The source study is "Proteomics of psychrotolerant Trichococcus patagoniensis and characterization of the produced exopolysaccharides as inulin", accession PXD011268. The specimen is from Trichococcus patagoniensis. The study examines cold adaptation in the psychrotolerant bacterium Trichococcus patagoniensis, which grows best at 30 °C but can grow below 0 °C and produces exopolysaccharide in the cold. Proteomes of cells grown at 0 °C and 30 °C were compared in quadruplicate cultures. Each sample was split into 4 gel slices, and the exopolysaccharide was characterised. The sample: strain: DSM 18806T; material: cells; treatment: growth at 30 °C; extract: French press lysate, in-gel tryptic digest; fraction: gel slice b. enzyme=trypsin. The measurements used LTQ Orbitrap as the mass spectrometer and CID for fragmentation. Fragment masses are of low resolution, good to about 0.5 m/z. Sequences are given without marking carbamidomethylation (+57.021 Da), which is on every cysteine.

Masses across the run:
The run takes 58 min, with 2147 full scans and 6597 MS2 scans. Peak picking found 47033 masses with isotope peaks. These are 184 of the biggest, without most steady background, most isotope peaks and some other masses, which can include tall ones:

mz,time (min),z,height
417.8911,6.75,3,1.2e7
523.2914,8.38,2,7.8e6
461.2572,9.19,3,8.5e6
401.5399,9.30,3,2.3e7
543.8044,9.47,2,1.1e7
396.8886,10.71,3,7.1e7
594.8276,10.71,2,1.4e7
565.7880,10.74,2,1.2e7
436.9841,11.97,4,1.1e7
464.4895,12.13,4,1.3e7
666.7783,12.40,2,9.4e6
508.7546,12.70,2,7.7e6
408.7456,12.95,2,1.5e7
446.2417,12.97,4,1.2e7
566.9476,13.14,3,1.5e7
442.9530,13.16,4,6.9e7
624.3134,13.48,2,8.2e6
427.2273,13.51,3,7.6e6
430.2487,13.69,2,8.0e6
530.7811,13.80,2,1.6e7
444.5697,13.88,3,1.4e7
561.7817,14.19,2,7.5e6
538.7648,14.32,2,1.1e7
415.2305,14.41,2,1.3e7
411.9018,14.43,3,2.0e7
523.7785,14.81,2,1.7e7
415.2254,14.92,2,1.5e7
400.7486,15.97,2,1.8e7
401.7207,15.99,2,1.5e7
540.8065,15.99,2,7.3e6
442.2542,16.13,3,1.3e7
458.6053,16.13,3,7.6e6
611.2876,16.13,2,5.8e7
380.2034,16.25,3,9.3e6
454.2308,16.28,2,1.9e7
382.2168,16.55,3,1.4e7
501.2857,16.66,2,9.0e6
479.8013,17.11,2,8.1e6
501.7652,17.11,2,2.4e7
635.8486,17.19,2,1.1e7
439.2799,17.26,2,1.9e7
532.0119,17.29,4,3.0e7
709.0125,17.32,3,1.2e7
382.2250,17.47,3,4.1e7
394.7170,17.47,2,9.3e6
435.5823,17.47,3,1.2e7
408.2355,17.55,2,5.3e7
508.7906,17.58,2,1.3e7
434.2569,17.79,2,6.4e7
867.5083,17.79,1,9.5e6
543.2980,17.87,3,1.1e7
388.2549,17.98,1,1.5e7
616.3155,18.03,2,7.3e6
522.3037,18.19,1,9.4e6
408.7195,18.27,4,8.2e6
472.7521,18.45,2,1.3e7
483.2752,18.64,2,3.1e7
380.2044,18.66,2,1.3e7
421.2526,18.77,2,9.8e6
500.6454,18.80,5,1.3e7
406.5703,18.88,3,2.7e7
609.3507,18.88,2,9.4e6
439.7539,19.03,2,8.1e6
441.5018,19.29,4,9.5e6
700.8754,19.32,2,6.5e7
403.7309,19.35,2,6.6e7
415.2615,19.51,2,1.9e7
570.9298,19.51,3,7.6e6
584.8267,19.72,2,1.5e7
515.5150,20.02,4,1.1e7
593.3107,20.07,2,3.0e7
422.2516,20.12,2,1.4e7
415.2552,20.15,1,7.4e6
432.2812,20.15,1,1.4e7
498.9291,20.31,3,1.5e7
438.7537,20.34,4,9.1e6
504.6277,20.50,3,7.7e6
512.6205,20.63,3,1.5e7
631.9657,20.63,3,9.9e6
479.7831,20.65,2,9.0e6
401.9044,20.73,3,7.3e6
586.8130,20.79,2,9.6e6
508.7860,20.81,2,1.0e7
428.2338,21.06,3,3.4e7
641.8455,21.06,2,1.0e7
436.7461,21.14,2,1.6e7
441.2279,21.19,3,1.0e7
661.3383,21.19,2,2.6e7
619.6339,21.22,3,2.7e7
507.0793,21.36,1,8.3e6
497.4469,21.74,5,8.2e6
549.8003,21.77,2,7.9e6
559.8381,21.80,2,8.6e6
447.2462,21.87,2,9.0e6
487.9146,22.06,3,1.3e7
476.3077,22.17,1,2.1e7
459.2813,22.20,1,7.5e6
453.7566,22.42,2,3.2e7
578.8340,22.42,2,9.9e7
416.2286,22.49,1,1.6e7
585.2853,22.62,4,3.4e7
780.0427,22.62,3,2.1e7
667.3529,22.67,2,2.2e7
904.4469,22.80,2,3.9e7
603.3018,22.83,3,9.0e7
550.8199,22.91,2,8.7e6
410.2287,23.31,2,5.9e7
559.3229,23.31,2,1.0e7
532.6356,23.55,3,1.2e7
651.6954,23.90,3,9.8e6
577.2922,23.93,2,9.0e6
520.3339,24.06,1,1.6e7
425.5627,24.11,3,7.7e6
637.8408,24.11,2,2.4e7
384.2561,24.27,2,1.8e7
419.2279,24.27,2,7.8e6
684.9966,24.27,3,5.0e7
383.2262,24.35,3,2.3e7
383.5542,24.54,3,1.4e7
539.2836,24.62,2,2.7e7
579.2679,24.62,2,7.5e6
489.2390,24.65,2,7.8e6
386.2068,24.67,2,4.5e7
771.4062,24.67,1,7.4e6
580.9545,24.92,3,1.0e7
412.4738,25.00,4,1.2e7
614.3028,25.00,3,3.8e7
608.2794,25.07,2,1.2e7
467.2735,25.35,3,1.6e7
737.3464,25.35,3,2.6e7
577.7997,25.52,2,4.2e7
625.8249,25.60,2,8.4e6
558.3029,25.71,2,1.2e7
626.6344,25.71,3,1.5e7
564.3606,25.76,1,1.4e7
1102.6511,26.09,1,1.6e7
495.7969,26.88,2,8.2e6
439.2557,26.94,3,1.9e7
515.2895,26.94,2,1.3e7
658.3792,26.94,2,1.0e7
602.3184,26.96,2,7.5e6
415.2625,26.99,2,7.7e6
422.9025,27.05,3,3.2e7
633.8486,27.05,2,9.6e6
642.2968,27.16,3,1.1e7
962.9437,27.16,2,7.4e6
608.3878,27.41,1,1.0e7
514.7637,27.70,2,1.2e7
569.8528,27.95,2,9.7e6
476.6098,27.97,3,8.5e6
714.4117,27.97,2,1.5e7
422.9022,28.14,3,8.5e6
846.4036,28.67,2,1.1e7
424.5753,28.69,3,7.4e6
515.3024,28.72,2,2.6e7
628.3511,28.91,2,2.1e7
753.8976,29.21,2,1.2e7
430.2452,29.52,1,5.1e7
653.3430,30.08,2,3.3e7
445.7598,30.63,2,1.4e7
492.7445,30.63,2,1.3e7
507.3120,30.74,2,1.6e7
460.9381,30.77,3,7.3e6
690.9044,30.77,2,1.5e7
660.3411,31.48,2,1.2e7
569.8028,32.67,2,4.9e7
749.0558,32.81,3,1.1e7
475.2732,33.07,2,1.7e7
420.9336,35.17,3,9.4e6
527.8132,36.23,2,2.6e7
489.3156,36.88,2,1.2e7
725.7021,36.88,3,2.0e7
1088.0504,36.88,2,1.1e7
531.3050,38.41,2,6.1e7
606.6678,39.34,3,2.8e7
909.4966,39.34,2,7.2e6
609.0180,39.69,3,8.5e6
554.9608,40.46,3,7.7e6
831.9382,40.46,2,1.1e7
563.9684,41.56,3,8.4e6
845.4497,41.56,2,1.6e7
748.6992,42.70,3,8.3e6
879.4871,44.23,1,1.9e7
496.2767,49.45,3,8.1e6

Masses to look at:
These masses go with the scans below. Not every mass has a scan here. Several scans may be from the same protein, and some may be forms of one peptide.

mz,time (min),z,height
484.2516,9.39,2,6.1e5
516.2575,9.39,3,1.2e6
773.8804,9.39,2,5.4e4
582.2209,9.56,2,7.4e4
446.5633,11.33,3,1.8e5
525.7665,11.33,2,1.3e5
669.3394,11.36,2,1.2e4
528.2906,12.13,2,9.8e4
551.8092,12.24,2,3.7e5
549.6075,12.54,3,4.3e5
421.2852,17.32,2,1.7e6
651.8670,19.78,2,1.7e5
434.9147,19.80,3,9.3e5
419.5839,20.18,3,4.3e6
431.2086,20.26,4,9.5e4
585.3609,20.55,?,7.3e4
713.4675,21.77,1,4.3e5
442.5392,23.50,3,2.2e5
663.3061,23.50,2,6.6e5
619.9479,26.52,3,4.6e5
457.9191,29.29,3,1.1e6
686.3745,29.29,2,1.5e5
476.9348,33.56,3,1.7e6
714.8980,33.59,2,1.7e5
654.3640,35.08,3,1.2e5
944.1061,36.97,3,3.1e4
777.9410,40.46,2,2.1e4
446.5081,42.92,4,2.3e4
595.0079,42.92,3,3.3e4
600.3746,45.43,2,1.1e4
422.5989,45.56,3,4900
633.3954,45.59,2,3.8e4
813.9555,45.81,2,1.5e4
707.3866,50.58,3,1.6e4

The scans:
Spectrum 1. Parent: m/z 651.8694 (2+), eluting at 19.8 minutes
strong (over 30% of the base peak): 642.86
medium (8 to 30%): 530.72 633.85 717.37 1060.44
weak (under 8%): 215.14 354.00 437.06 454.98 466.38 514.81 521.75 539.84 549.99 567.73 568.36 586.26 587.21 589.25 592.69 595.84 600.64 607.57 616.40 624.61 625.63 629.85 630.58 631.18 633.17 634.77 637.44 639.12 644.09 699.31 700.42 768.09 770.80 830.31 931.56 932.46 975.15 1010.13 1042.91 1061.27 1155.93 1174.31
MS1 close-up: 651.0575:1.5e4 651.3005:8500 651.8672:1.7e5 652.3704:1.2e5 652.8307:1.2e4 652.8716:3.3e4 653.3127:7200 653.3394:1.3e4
Candidate sequences:
1) EIETIQNSLKK (confident)
Assignments: 589.25 -> y5 | 717.37 -> y6 | 830.31 -> y7 | 931.56 -> y8 | 1060.44 -> y9 | 530.72 -> y9^2 | 587.21 -> y10^2 | 586.26 -> b5 | 700.42 -> y6-NH3 | 521.75 -> y9-H2O^2 | 454.98 -> b4-H2O | 568.36 -> b5-H2O | 642.86 -> prec-H2O^2 | 932.46 -> y8 iso1 | 1061.27 -> y9 iso1

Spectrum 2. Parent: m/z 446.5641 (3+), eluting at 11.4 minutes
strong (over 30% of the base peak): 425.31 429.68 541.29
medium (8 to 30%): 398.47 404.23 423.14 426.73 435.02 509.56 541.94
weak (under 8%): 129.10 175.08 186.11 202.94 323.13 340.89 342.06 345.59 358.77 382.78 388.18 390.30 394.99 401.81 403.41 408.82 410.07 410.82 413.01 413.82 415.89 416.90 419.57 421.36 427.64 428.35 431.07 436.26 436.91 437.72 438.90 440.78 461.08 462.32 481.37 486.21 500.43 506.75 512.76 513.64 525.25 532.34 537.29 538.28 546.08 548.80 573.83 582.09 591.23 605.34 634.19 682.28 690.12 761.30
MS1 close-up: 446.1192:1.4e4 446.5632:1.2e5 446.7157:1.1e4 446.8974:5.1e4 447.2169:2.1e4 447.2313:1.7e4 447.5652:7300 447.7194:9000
Candidate sequences:
1) AGKGGDGM[Oxidation]VAFRR (confident)
Assignments: 175.08 -> y1 | 398.47 -> y6^2 | 426.73 -> y7^2 | 512.76 -> y9^2 | 541.29 -> y10^2 | 605.34 -> y11^2 | 404.23 -> y11^3 | 423.14 -> y12^3 | 129.10 -> b2 | 486.21 -> b6

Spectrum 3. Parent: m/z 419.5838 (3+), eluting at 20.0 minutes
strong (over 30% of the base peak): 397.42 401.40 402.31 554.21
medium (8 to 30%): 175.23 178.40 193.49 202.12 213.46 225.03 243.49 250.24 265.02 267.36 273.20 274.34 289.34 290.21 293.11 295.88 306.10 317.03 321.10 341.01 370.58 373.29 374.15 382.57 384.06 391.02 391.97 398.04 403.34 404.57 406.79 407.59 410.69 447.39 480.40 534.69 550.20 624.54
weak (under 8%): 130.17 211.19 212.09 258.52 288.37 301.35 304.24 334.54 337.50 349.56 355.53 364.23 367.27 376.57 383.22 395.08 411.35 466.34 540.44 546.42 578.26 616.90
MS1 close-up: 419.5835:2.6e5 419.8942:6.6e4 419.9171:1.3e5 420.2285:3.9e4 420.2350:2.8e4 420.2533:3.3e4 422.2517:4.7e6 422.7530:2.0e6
Candidate sequences: unknown

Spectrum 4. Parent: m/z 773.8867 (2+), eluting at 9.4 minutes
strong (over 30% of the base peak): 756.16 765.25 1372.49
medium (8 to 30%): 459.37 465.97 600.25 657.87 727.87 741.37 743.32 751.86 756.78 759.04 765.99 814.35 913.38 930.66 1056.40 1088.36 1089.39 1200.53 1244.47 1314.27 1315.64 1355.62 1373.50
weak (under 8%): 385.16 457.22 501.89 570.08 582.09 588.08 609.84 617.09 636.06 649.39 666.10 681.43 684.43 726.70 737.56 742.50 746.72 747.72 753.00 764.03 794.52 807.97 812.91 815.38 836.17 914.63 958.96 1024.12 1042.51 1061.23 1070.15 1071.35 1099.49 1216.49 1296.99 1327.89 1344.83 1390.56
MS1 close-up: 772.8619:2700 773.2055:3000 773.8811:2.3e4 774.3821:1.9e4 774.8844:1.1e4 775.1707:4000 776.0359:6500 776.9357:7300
Candidate sequences:
1) SQNTGEVSREGVQR (fairly confident)
Assignments: 459.37 -> y4 | 588.08 -> y5 | 465.97 -> y8^2 | 617.09 -> b6 | 1088.36 -> b10 | 1244.47 -> b12 | 1372.49 -> b13 | 385.16 -> y3-NH3 | 814.35 -> y7-NH3 | 913.38 -> y8-NH3 | 1042.51 -> y9-NH3 | 1099.49 -> y10-NH3 | 1200.53 -> y11-NH3 | 1071.35 -> b10-NH3 | 1355.62 -> b13-NH3 | 1216.49 -> a12 | 600.25 -> b6-NH3 or y11-H2O^2 | 765.25 -> prec-H2O^2 | 815.38 -> y7-NH3 iso1 | 1089.39 -> b10 iso1 | 1373.50 -> b13 iso1

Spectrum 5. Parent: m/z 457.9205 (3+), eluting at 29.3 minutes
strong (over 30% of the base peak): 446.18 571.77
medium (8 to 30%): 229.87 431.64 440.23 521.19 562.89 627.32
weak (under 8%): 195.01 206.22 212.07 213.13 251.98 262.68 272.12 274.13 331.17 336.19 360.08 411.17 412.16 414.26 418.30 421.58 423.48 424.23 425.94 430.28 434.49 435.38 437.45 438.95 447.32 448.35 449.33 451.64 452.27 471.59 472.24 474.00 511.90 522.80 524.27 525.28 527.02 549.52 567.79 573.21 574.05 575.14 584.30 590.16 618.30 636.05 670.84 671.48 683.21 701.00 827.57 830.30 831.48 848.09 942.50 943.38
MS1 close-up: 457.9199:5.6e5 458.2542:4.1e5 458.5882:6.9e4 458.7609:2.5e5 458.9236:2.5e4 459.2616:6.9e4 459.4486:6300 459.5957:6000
Candidate sequences:
1) TQTVDGVFIHVR (confident)
Assignments: 411.17 -> y3 | 524.27 -> y4 | 671.48 -> y5 | 336.19 -> y5^2 | 414.26 -> y7^2 | 942.50 -> y8 | 521.19 -> y9^2 | 571.77 -> y10^2 | 229.87 -> b2 | 331.17 -> b3 | 562.89 -> y10-H2O^2 | 213.13 -> b2-NH3 | 683.21 -> b7-H2O | 830.30 -> b8-H2O | 627.32 -> y11-NH3^2 or y11-H2O^2 | 525.28 -> y4 iso1 | 831.48 -> b8-H2O iso1 | 943.38 -> y8 iso1

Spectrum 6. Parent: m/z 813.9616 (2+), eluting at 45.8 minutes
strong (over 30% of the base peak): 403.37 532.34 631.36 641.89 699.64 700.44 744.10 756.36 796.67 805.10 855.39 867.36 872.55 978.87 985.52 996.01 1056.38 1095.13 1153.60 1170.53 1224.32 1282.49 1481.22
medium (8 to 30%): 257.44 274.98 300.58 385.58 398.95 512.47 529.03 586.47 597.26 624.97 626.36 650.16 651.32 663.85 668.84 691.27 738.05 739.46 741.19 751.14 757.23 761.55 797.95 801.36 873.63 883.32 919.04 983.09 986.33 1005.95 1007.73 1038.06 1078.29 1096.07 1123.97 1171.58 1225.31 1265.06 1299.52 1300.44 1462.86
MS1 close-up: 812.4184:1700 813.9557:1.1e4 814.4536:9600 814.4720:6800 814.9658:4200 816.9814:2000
Candidate sequences:
1) DLVENAIQIVEKQK (confident)
Assignments: 274.98 -> y2 | 403.37 -> y3 | 532.34 -> y4 | 631.36 -> y5 | 744.10 -> y6 | 872.55 -> y7 | 985.52 -> y8 | 1056.38 -> y9 | 529.03 -> y9^2 | 1170.53 -> y10 | 1299.52 -> y11 | 650.16 -> y11^2 | 756.36 -> y13^2 | 883.32 -> b8 | 1224.32 -> b11 | 805.10 -> prec-H2O^2 | 873.63 -> y7 iso1 | 986.33 -> y8 iso1 | 1171.58 -> y10 iso1 | 1225.31 -> b11 iso1

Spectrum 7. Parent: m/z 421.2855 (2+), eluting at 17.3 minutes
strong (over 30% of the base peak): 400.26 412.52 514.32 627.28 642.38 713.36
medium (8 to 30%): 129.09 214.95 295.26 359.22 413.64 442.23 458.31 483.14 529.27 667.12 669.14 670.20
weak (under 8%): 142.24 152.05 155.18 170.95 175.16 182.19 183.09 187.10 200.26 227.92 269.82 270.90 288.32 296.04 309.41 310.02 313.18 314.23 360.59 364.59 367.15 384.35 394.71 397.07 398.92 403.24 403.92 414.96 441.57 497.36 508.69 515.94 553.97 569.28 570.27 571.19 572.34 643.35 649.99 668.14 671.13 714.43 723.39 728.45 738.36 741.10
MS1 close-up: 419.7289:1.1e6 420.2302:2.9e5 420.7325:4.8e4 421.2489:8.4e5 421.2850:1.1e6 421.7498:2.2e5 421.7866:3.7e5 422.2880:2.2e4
Candidate sequences:
1) KAIAVALR (confident)
Assignments: 175.16 -> y1 | 359.22 -> y3 | 458.31 -> y4 | 529.27 -> y5 | 642.38 -> y6 | 713.36 -> y7 | 200.26 -> b2 | 313.18 -> b3 | 384.35 -> b4 | 483.14 -> b5 | 182.19 -> b2-H2O | 183.09 -> b2-NH3 | 295.26 -> b3-H2O | 367.15 -> b4-NH3 | 412.52 -> prec-H2O^2 | 643.35 -> y6 iso1 | 714.43 -> y7 iso1

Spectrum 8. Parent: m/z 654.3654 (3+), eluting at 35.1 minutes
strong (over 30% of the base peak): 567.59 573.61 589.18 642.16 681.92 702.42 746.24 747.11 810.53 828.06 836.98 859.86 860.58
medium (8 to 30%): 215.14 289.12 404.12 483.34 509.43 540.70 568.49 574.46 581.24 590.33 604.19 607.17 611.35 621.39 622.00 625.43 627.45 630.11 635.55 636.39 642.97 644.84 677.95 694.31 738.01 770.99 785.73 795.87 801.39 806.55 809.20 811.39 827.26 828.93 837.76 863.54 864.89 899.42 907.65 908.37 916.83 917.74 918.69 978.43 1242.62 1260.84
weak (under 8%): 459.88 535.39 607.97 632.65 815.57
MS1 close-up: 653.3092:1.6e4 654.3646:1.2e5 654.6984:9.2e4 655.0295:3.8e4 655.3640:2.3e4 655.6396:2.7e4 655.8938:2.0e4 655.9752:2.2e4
Candidate sequences:
1) EIVKELDRYIIGQDAAK (confident)
Assignments: 289.12 -> y3 | 404.12 -> y4 | 589.18 -> y6 | 702.42 -> y7 | 815.57 -> y8 | 978.43 -> y9 | 567.59 -> y10^2 | 625.43 -> y11^2 | 681.92 -> y12^2 | 746.24 -> y13^2 | 810.53 -> y14^2 | 540.70 -> y14^3 | 859.86 -> y15^2 | 916.83 -> y16^2 | 827.26 -> b7 | 836.98 -> b14^2 | 581.24 -> b5-H2O | 694.31 -> b6-H2O | 483.34 -> b8-H2O^2 | 621.39 -> b10-H2O^2 | 677.95 -> b11-H2O^2 | 828.06 -> b14-H2O^2 | 863.54 -> b15-H2O^2 | 215.14 -> a2 | 573.61 -> b9^2 or y15^3 | 590.33 -> y6 iso1

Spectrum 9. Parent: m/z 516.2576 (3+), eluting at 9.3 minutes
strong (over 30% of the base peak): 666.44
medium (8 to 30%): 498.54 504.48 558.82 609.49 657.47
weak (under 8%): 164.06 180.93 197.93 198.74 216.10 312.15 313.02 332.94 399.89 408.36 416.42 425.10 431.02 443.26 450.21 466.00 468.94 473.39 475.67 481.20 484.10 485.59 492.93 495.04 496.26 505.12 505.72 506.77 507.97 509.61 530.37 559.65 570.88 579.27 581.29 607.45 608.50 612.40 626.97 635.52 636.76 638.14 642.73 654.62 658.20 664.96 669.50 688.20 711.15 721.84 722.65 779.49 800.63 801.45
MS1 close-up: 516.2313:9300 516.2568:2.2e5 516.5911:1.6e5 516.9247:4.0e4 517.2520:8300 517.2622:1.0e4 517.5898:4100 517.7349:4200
Candidate sequences:
1) SQNTGEVSREGVQR (fairly confident)
Assignments: 416.42 -> y7^2 | 530.37 -> y9^2 | 558.82 -> y10^2 | 609.49 -> y11^2 | 666.44 -> y12^2 | 216.10 -> b2 | 657.47 -> y12-H2O^2

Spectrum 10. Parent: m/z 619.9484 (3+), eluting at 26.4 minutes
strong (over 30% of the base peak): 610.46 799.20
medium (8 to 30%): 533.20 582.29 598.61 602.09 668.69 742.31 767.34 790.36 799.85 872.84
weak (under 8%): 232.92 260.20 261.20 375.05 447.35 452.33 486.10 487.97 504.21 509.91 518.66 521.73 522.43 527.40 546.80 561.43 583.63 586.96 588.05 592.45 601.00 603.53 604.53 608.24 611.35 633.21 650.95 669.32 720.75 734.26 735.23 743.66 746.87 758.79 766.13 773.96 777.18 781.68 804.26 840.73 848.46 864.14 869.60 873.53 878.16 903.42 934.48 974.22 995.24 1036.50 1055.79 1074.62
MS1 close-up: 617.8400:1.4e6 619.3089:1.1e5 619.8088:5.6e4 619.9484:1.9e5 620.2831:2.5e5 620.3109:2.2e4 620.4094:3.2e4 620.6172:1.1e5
Candidate sequences:
1) LFNM[Oxidation]TNFAHDESIM[Oxidation]R (confident)
Assignments: 903.42 -> y7 | 452.33 -> y7^2 | 561.43 -> y9^2 | 742.31 -> y12^2 | 799.20 -> y13^2 | 533.20 -> y13^3 | 872.84 -> y14^2 | 582.29 -> y14^3 | 261.20 -> b2 | 546.80 -> b9^2 | 790.36 -> y13-H2O^2 | 668.69 -> b11^2 or y11^2

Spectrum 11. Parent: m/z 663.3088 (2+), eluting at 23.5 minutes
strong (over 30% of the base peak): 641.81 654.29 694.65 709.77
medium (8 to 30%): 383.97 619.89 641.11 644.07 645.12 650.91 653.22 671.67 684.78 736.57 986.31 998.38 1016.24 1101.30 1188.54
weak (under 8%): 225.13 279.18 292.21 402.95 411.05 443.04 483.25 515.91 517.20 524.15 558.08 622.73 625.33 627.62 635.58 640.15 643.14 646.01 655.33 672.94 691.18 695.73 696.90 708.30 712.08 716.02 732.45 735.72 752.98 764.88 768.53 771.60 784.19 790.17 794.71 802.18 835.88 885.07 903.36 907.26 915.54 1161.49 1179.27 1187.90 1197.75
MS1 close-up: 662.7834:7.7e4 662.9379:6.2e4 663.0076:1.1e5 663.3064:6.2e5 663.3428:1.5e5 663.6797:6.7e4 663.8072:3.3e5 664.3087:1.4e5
Candidate sequences:
1) HSDAFDETIYK (confident)
Assignments: 524.15 -> y4 | 653.22 -> y5 | 986.31 -> y8 | 1101.30 -> y9 | 1188.54 -> y10 | 225.13 -> b2 | 411.05 -> b4 | 558.08 -> b5 | 802.18 -> b7 | 903.36 -> b8 | 1016.24 -> b9 | 1179.27 -> b10 | 784.19 -> b7-H2O | 885.07 -> b8-H2O | 998.38 -> b9-H2O | 645.12 -> a6 | 654.29 -> prec-H2O^2

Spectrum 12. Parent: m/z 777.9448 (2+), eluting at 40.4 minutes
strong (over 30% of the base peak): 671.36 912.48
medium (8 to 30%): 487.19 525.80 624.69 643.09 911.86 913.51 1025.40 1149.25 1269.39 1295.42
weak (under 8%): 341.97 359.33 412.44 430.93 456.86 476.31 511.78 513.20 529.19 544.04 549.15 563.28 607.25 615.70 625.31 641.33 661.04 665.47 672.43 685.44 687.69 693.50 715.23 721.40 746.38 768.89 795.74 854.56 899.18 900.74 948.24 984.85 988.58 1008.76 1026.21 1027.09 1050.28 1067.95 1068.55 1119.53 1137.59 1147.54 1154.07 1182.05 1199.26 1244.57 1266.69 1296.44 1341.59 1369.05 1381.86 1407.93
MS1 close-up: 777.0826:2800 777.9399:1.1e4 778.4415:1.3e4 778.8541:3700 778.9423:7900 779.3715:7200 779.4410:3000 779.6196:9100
Candidate sequences:
1) VSVDELPQSINILK (confident)
Assignments: 487.19 -> y4 | 912.48 -> y8 | 1025.40 -> y9 | 1269.39 -> y11 | 643.09 -> b6 | 1068.55 -> b10 | 1295.42 -> b12 | 1137.59 -> y10-NH3 | 1050.28 -> b10-H2O | 913.51 -> y8 iso1 | 1026.21 -> y9 iso1 | 1296.44 -> b12 iso1

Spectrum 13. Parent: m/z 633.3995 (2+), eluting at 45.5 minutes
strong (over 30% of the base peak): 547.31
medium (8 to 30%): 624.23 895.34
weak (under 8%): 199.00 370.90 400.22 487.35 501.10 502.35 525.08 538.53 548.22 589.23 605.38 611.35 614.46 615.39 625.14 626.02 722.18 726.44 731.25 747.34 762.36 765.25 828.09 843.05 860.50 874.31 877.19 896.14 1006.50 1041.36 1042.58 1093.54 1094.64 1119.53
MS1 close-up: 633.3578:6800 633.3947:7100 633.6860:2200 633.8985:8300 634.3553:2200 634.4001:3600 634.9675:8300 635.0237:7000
Candidate sequences:
1) ATPTPAILQILK (confident)
Assignments: 614.46 -> y5 | 895.34 -> y8 | 1093.54 -> y10 | 547.31 -> y10^2 | 624.23 -> prec-H2O^2 | 1094.64 -> y10 iso1

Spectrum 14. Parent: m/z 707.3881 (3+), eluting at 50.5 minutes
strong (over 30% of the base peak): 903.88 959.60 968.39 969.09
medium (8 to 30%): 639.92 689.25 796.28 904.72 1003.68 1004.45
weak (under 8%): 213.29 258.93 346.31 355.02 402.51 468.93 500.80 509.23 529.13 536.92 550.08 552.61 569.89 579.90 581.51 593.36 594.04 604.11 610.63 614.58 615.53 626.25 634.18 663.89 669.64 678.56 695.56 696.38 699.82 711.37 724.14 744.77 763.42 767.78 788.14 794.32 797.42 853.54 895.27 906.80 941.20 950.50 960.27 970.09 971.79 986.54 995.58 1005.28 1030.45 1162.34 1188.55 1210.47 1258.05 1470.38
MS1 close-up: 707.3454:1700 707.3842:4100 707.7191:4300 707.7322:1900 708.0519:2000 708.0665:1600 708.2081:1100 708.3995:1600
Candidate sequences:
1) LAETNGIIFIDEIDKITSK (confident)
Assignments: 581.51 -> y10^2 | 711.37 -> y12^2 | 796.28 -> y14^2 | 853.54 -> y15^2 | 903.88 -> y16^2 | 968.39 -> y17^2 | 1003.68 -> y18^2 | 529.13 -> b5 | 959.60 -> b9

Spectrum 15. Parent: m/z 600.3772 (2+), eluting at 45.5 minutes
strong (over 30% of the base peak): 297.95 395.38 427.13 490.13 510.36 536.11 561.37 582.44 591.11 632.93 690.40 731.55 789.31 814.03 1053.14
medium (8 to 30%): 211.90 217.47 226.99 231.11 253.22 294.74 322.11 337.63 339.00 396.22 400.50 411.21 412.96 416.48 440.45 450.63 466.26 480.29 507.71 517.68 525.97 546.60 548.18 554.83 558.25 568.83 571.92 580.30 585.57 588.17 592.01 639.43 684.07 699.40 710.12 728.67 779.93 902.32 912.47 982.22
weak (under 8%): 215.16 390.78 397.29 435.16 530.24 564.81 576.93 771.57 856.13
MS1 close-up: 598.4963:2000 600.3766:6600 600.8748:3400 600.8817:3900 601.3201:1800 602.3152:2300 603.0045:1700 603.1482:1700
Candidate sequences:
1) LALLVEAPFVK (confident)
Assignments: 490.13 -> y4 | 561.37 -> y5 | 690.40 -> y6 | 789.31 -> y7 | 395.38 -> y7^2 | 902.32 -> y8 | 297.95 -> b3 | 411.21 -> b4 | 510.36 -> b5 | 639.43 -> b6 | 710.12 -> b7 | 591.11 -> prec-H2O^2

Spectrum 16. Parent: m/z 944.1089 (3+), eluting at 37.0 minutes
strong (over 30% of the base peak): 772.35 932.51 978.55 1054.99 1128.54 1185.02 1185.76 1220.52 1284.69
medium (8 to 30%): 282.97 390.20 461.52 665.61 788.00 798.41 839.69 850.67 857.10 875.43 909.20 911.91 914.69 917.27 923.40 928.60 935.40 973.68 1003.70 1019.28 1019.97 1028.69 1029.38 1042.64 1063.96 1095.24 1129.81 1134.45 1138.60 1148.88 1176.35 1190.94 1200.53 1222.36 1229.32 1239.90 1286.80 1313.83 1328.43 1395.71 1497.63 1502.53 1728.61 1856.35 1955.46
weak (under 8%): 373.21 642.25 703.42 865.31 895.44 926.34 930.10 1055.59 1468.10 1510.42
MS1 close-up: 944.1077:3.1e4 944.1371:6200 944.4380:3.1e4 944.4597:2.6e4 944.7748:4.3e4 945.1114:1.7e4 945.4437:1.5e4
Candidate sequences:
1) NLGM[Oxidation]PLPENQEEETEEVTAEIAQSR (fairly confident)
Assignments: 390.20 -> y3 | 703.42 -> y6 | 875.43 -> y8 | 1095.24 -> y19^2 | 1200.53 -> y21^2 | 642.25 -> b6 | 1497.63 -> b13 | 978.55 -> b17^2 | 1029.38 -> b18^2 | 1128.54 -> b20^2 | 1185.76 -> b21^2 | 1284.69 -> b23^2 | 1328.43 -> b24^2 | 373.21 -> y3-NH3 | 1019.97 -> b18-H2O^2 | 1055.59 -> b19-H2O^2

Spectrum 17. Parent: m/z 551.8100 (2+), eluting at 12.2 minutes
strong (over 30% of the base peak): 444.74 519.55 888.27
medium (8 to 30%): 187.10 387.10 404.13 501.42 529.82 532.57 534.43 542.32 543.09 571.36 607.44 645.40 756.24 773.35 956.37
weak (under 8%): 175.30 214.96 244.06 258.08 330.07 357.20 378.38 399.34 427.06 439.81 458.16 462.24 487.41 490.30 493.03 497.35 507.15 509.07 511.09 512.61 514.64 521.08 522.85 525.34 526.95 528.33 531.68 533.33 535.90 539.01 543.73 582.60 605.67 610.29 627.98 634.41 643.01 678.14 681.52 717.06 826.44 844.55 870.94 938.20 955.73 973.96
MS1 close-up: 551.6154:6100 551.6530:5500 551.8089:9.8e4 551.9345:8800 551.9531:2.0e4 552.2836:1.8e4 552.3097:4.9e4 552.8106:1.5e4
Candidate sequences:
1) TIDQLQKEK (confident)
Assignments: 404.13 -> y3 | 645.40 -> y5 | 773.35 -> y6 | 888.27 -> y7 | 444.74 -> y7^2 | 501.42 -> y8^2 | 214.96 -> b2 | 330.07 -> b3 | 458.16 -> b4 | 571.36 -> b5 | 956.37 -> b8 | 756.24 -> y6-NH3 | 187.10 -> a2 | 387.10 -> y3-NH3 or y6^2

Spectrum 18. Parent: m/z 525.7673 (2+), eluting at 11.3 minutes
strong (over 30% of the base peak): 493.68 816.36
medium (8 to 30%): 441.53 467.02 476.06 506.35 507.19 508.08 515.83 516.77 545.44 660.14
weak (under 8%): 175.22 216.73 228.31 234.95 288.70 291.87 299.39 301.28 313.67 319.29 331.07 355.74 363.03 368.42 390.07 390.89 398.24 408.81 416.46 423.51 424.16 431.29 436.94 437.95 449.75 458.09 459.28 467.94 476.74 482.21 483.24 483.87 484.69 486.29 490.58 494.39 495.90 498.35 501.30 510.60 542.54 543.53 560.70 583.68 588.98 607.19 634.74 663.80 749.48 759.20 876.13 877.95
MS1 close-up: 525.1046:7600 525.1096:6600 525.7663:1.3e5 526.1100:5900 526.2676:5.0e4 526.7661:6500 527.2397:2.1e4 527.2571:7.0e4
Candidate sequences:
1) SM[Oxidation]GVDEKLR (confident)
Assignments: 175.22 -> y1 | 545.44 -> y4 | 660.14 -> y5 | 816.36 -> y7 | 234.95 -> b2 | 291.87 -> b3 | 506.35 -> b5 | 398.24 -> y3-H2O | 607.19 -> a6 | 516.77 -> prec-H2O^2

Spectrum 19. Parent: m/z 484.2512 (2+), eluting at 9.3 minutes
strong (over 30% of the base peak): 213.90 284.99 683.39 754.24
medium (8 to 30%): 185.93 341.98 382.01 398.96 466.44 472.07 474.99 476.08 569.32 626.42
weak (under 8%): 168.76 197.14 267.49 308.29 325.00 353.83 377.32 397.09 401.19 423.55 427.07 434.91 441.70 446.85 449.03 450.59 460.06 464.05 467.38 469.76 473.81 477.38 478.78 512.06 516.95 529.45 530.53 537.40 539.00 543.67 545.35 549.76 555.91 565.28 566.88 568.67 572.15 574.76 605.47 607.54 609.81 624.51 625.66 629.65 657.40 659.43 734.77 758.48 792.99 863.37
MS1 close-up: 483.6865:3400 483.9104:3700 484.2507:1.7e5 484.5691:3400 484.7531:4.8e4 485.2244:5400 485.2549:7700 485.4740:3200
Candidate sequences:
1) NVAGGPAPER (confident)
Assignments: 401.19 -> y3 | 472.07 -> y4 | 569.32 -> y5 | 626.42 -> y6 | 683.39 -> y7 | 754.24 -> y8 | 213.90 -> b2 | 284.99 -> b3 | 341.98 -> b4 | 398.96 -> b5 | 325.00 -> b4-NH3 | 382.01 -> b5-NH3 | 185.93 -> a2 | 474.99 -> prec-H2O^2

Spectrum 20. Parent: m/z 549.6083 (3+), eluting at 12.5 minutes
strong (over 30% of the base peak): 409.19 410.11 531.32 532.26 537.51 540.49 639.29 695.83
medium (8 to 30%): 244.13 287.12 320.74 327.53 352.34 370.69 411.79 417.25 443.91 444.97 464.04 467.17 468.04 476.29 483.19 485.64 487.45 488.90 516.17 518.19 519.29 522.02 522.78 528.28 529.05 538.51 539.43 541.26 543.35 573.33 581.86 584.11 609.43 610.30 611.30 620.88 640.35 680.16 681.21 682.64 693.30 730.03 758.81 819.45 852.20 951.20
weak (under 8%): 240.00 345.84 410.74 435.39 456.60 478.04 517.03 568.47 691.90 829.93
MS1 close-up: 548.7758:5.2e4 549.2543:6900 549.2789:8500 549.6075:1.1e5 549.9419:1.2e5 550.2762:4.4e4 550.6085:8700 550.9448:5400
Candidate sequences:
1) QQLDADM[Oxidation]QKEVTPK (confident)
Assignments: 244.13 -> y2 | 573.33 -> y5 | 488.90 -> y8^2 | 581.86 -> y10^2 | 639.29 -> y11^2 | 695.83 -> y12^2 | 410.11 -> b7^2 | 240.00 -> b2-NH3 | 467.17 -> b4-H2O | 537.51 -> b9^2 or y9-H2O^2

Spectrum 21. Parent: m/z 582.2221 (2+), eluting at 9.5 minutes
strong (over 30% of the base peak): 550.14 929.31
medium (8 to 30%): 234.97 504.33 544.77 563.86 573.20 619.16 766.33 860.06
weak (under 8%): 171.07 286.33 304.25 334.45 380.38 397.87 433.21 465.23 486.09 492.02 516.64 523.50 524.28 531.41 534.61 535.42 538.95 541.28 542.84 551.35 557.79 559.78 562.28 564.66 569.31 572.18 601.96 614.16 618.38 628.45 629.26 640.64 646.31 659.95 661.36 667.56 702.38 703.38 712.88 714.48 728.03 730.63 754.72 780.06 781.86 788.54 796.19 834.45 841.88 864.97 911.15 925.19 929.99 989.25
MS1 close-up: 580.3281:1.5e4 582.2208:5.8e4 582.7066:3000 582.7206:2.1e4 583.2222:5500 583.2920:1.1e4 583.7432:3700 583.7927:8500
Candidate sequences:
1) SM[Oxidation]YM[Oxidation]DAEER (confident)
Assignments: 304.25 -> y2 | 433.21 -> y3 | 504.33 -> y4 | 619.16 -> y5 | 766.33 -> y6 | 929.31 -> y7 | 234.97 -> b2 | 860.06 -> b7 | 989.25 -> b8 | 486.09 -> y4-H2O | 573.20 -> prec-H2O^2

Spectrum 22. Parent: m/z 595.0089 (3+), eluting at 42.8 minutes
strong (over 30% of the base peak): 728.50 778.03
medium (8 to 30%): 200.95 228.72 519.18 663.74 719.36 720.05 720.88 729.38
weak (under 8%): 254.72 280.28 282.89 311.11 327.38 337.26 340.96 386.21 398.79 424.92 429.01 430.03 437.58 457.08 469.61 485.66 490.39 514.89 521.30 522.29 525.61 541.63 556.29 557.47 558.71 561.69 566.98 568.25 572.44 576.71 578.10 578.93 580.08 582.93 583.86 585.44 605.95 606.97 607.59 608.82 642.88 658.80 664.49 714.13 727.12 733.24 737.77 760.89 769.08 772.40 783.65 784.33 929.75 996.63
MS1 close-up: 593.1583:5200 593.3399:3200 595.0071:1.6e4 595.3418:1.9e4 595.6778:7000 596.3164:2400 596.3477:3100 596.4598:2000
Candidate sequences:
1) DLVENAIQIVEKQKR (confident)
Assignments: 280.28 -> y4^2 | 514.89 -> y8^2 | 606.97 -> y10^2 | 663.74 -> y11^2 | 728.50 -> y12^2 | 778.03 -> y13^2 | 519.18 -> y13^3 | 719.36 -> y12-H2O^2 | 200.95 -> a2

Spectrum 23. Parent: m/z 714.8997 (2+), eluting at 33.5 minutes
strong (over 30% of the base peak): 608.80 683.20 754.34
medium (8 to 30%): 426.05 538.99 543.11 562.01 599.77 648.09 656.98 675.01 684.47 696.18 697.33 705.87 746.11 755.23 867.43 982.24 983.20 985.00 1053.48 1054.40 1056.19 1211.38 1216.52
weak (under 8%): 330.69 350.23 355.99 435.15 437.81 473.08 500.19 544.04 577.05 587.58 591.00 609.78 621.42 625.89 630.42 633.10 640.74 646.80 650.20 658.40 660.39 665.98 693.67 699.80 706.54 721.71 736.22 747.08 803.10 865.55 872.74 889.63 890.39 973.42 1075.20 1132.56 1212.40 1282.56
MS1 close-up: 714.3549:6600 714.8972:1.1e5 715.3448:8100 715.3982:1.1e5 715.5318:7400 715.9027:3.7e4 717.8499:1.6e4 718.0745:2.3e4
Candidate sequences:
1) LVYADIAGSIAHAK (confident)
Assignments: 426.05 -> y4 | 538.99 -> y5 | 683.20 -> y7 | 754.34 -> y8 | 867.43 -> y9 | 982.24 -> y10 | 1053.48 -> y11 | 1216.52 -> y12 | 608.80 -> y12^2 | 562.01 -> b5 | 675.01 -> b6 | 746.11 -> b7 | 803.10 -> b8 | 1211.38 -> b12 | 1282.56 -> b13 | 736.22 -> y8-H2O | 599.77 -> y12-H2O^2 | 656.98 -> b6-H2O | 705.87 -> prec-H2O^2 | 755.23 -> y8 iso1 | 983.20 -> y10 iso1 | 1054.40 -> y11 iso1 | 1212.40 -> b12 iso1

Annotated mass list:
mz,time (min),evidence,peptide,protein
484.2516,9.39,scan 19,NVAGGPAPER,argH
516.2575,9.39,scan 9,SQNTGEVSREGVQR,hslU
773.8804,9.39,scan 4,SQNTGEVSREGVQR,hslU
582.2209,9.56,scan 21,SM[Oxidation]YM[Oxidation]DAEER,Exopolysaccharide biosynthesis polyprenyl glycosylphosphotransferase (A0A2T5IQ32)
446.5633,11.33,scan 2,AGKGGDGM[Oxidation]VAFRR,obg
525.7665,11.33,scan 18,SM[Oxidation]GVDEKLR,obg
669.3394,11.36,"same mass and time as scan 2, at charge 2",AGKGGDGM[Oxidation]VAFRR,obg
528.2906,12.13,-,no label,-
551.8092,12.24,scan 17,TIDQLQKEK,Exopolysaccharide biosynthesis polyprenyl glycosylphosphotransferase (A0A2T5IQ32)
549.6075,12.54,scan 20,QQLDADM[Oxidation]QKEVTPK,hslU
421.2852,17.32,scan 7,KAIAVALR,hslU
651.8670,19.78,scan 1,EIETIQNSLKK,dnaA
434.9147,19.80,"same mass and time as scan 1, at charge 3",EIETIQNSLKK,dnaA
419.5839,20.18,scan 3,no label,-
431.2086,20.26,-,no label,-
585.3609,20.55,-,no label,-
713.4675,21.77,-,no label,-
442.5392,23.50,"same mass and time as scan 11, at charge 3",HSDAFDETIYK,argH
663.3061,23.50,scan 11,HSDAFDETIYK,argH
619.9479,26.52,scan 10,LFNM[Oxidation]TNFAHDESIM[Oxidation]R,obg
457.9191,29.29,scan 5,TQTVDGVFIHVR,Exopolysaccharide biosynthesis polyprenyl glycosylphosphotransferase (A0A2T5IQ32)
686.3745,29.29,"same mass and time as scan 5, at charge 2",TQTVDGVFIHVR,Exopolysaccharide biosynthesis polyprenyl glycosylphosphotransferase (A0A2T5IQ32)
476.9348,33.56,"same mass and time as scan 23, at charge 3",LVYADIAGSIAHAK,argH
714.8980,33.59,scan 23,LVYADIAGSIAHAK,argH
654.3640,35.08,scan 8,EIVKELDRYIIGQDAAK,hslU
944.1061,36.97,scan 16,NLGM[Oxidation]PLPENQEEETEEVTAEIAQSR,hslU
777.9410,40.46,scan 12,VSVDELPQSINILK,Exopolysaccharide biosynthesis polyprenyl glycosylphosphotransferase (A0A2T5IQ32)
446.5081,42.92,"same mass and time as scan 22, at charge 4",DLVENAIQIVEKQKR,hslU
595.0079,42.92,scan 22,DLVENAIQIVEKQKR,hslU
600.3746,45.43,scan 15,LALLVEAPFVK,hslU
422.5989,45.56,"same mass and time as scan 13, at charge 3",ATPTPAILQILK,Diaminopimelate decarboxylase (A0A2T5IL51)
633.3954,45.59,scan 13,ATPTPAILQILK,Diaminopimelate decarboxylase (A0A2T5IL51)
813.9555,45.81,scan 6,DLVENAIQIVEKQK,hslU
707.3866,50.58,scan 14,LAETNGIIFIDEIDKITSK,hslU

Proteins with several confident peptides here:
- Scans 2, 10 and 18: 3 peptides of GTPase Obg (obg, A0A2T5IKC8). These scans cover residues 14-26, 385-399 and 406-414 of its 435 residues.
- Scans 4, 6, 7, 8, 9, 14, 15, 16, 20 and 22: 9 peptides of ATP-dependent protease ATPase subunit HslU (hslU, A0A2T5IKV0). These scans cover residues 11-35, 41-54, 73-83, 105-119, 161-185 and 273-305 of its 469 residues.
- Scans 5, 12, 17 and 21: 4 peptides of Exopolysaccharide biosynthesis polyprenyl glycosylphosphotransferase (C8U37_10234, A0A2T5IQ32). These scans cover residues 158-166, 205-216, 331-339 and 372-385 of its 470 residues.
- Scans 11, 19 and 23: 3 peptides of Argininosuccinate lyase (argH, A0A2T5IPF2). These scans cover residues 29-42, 413-423 and 435-444 of its 463 residues.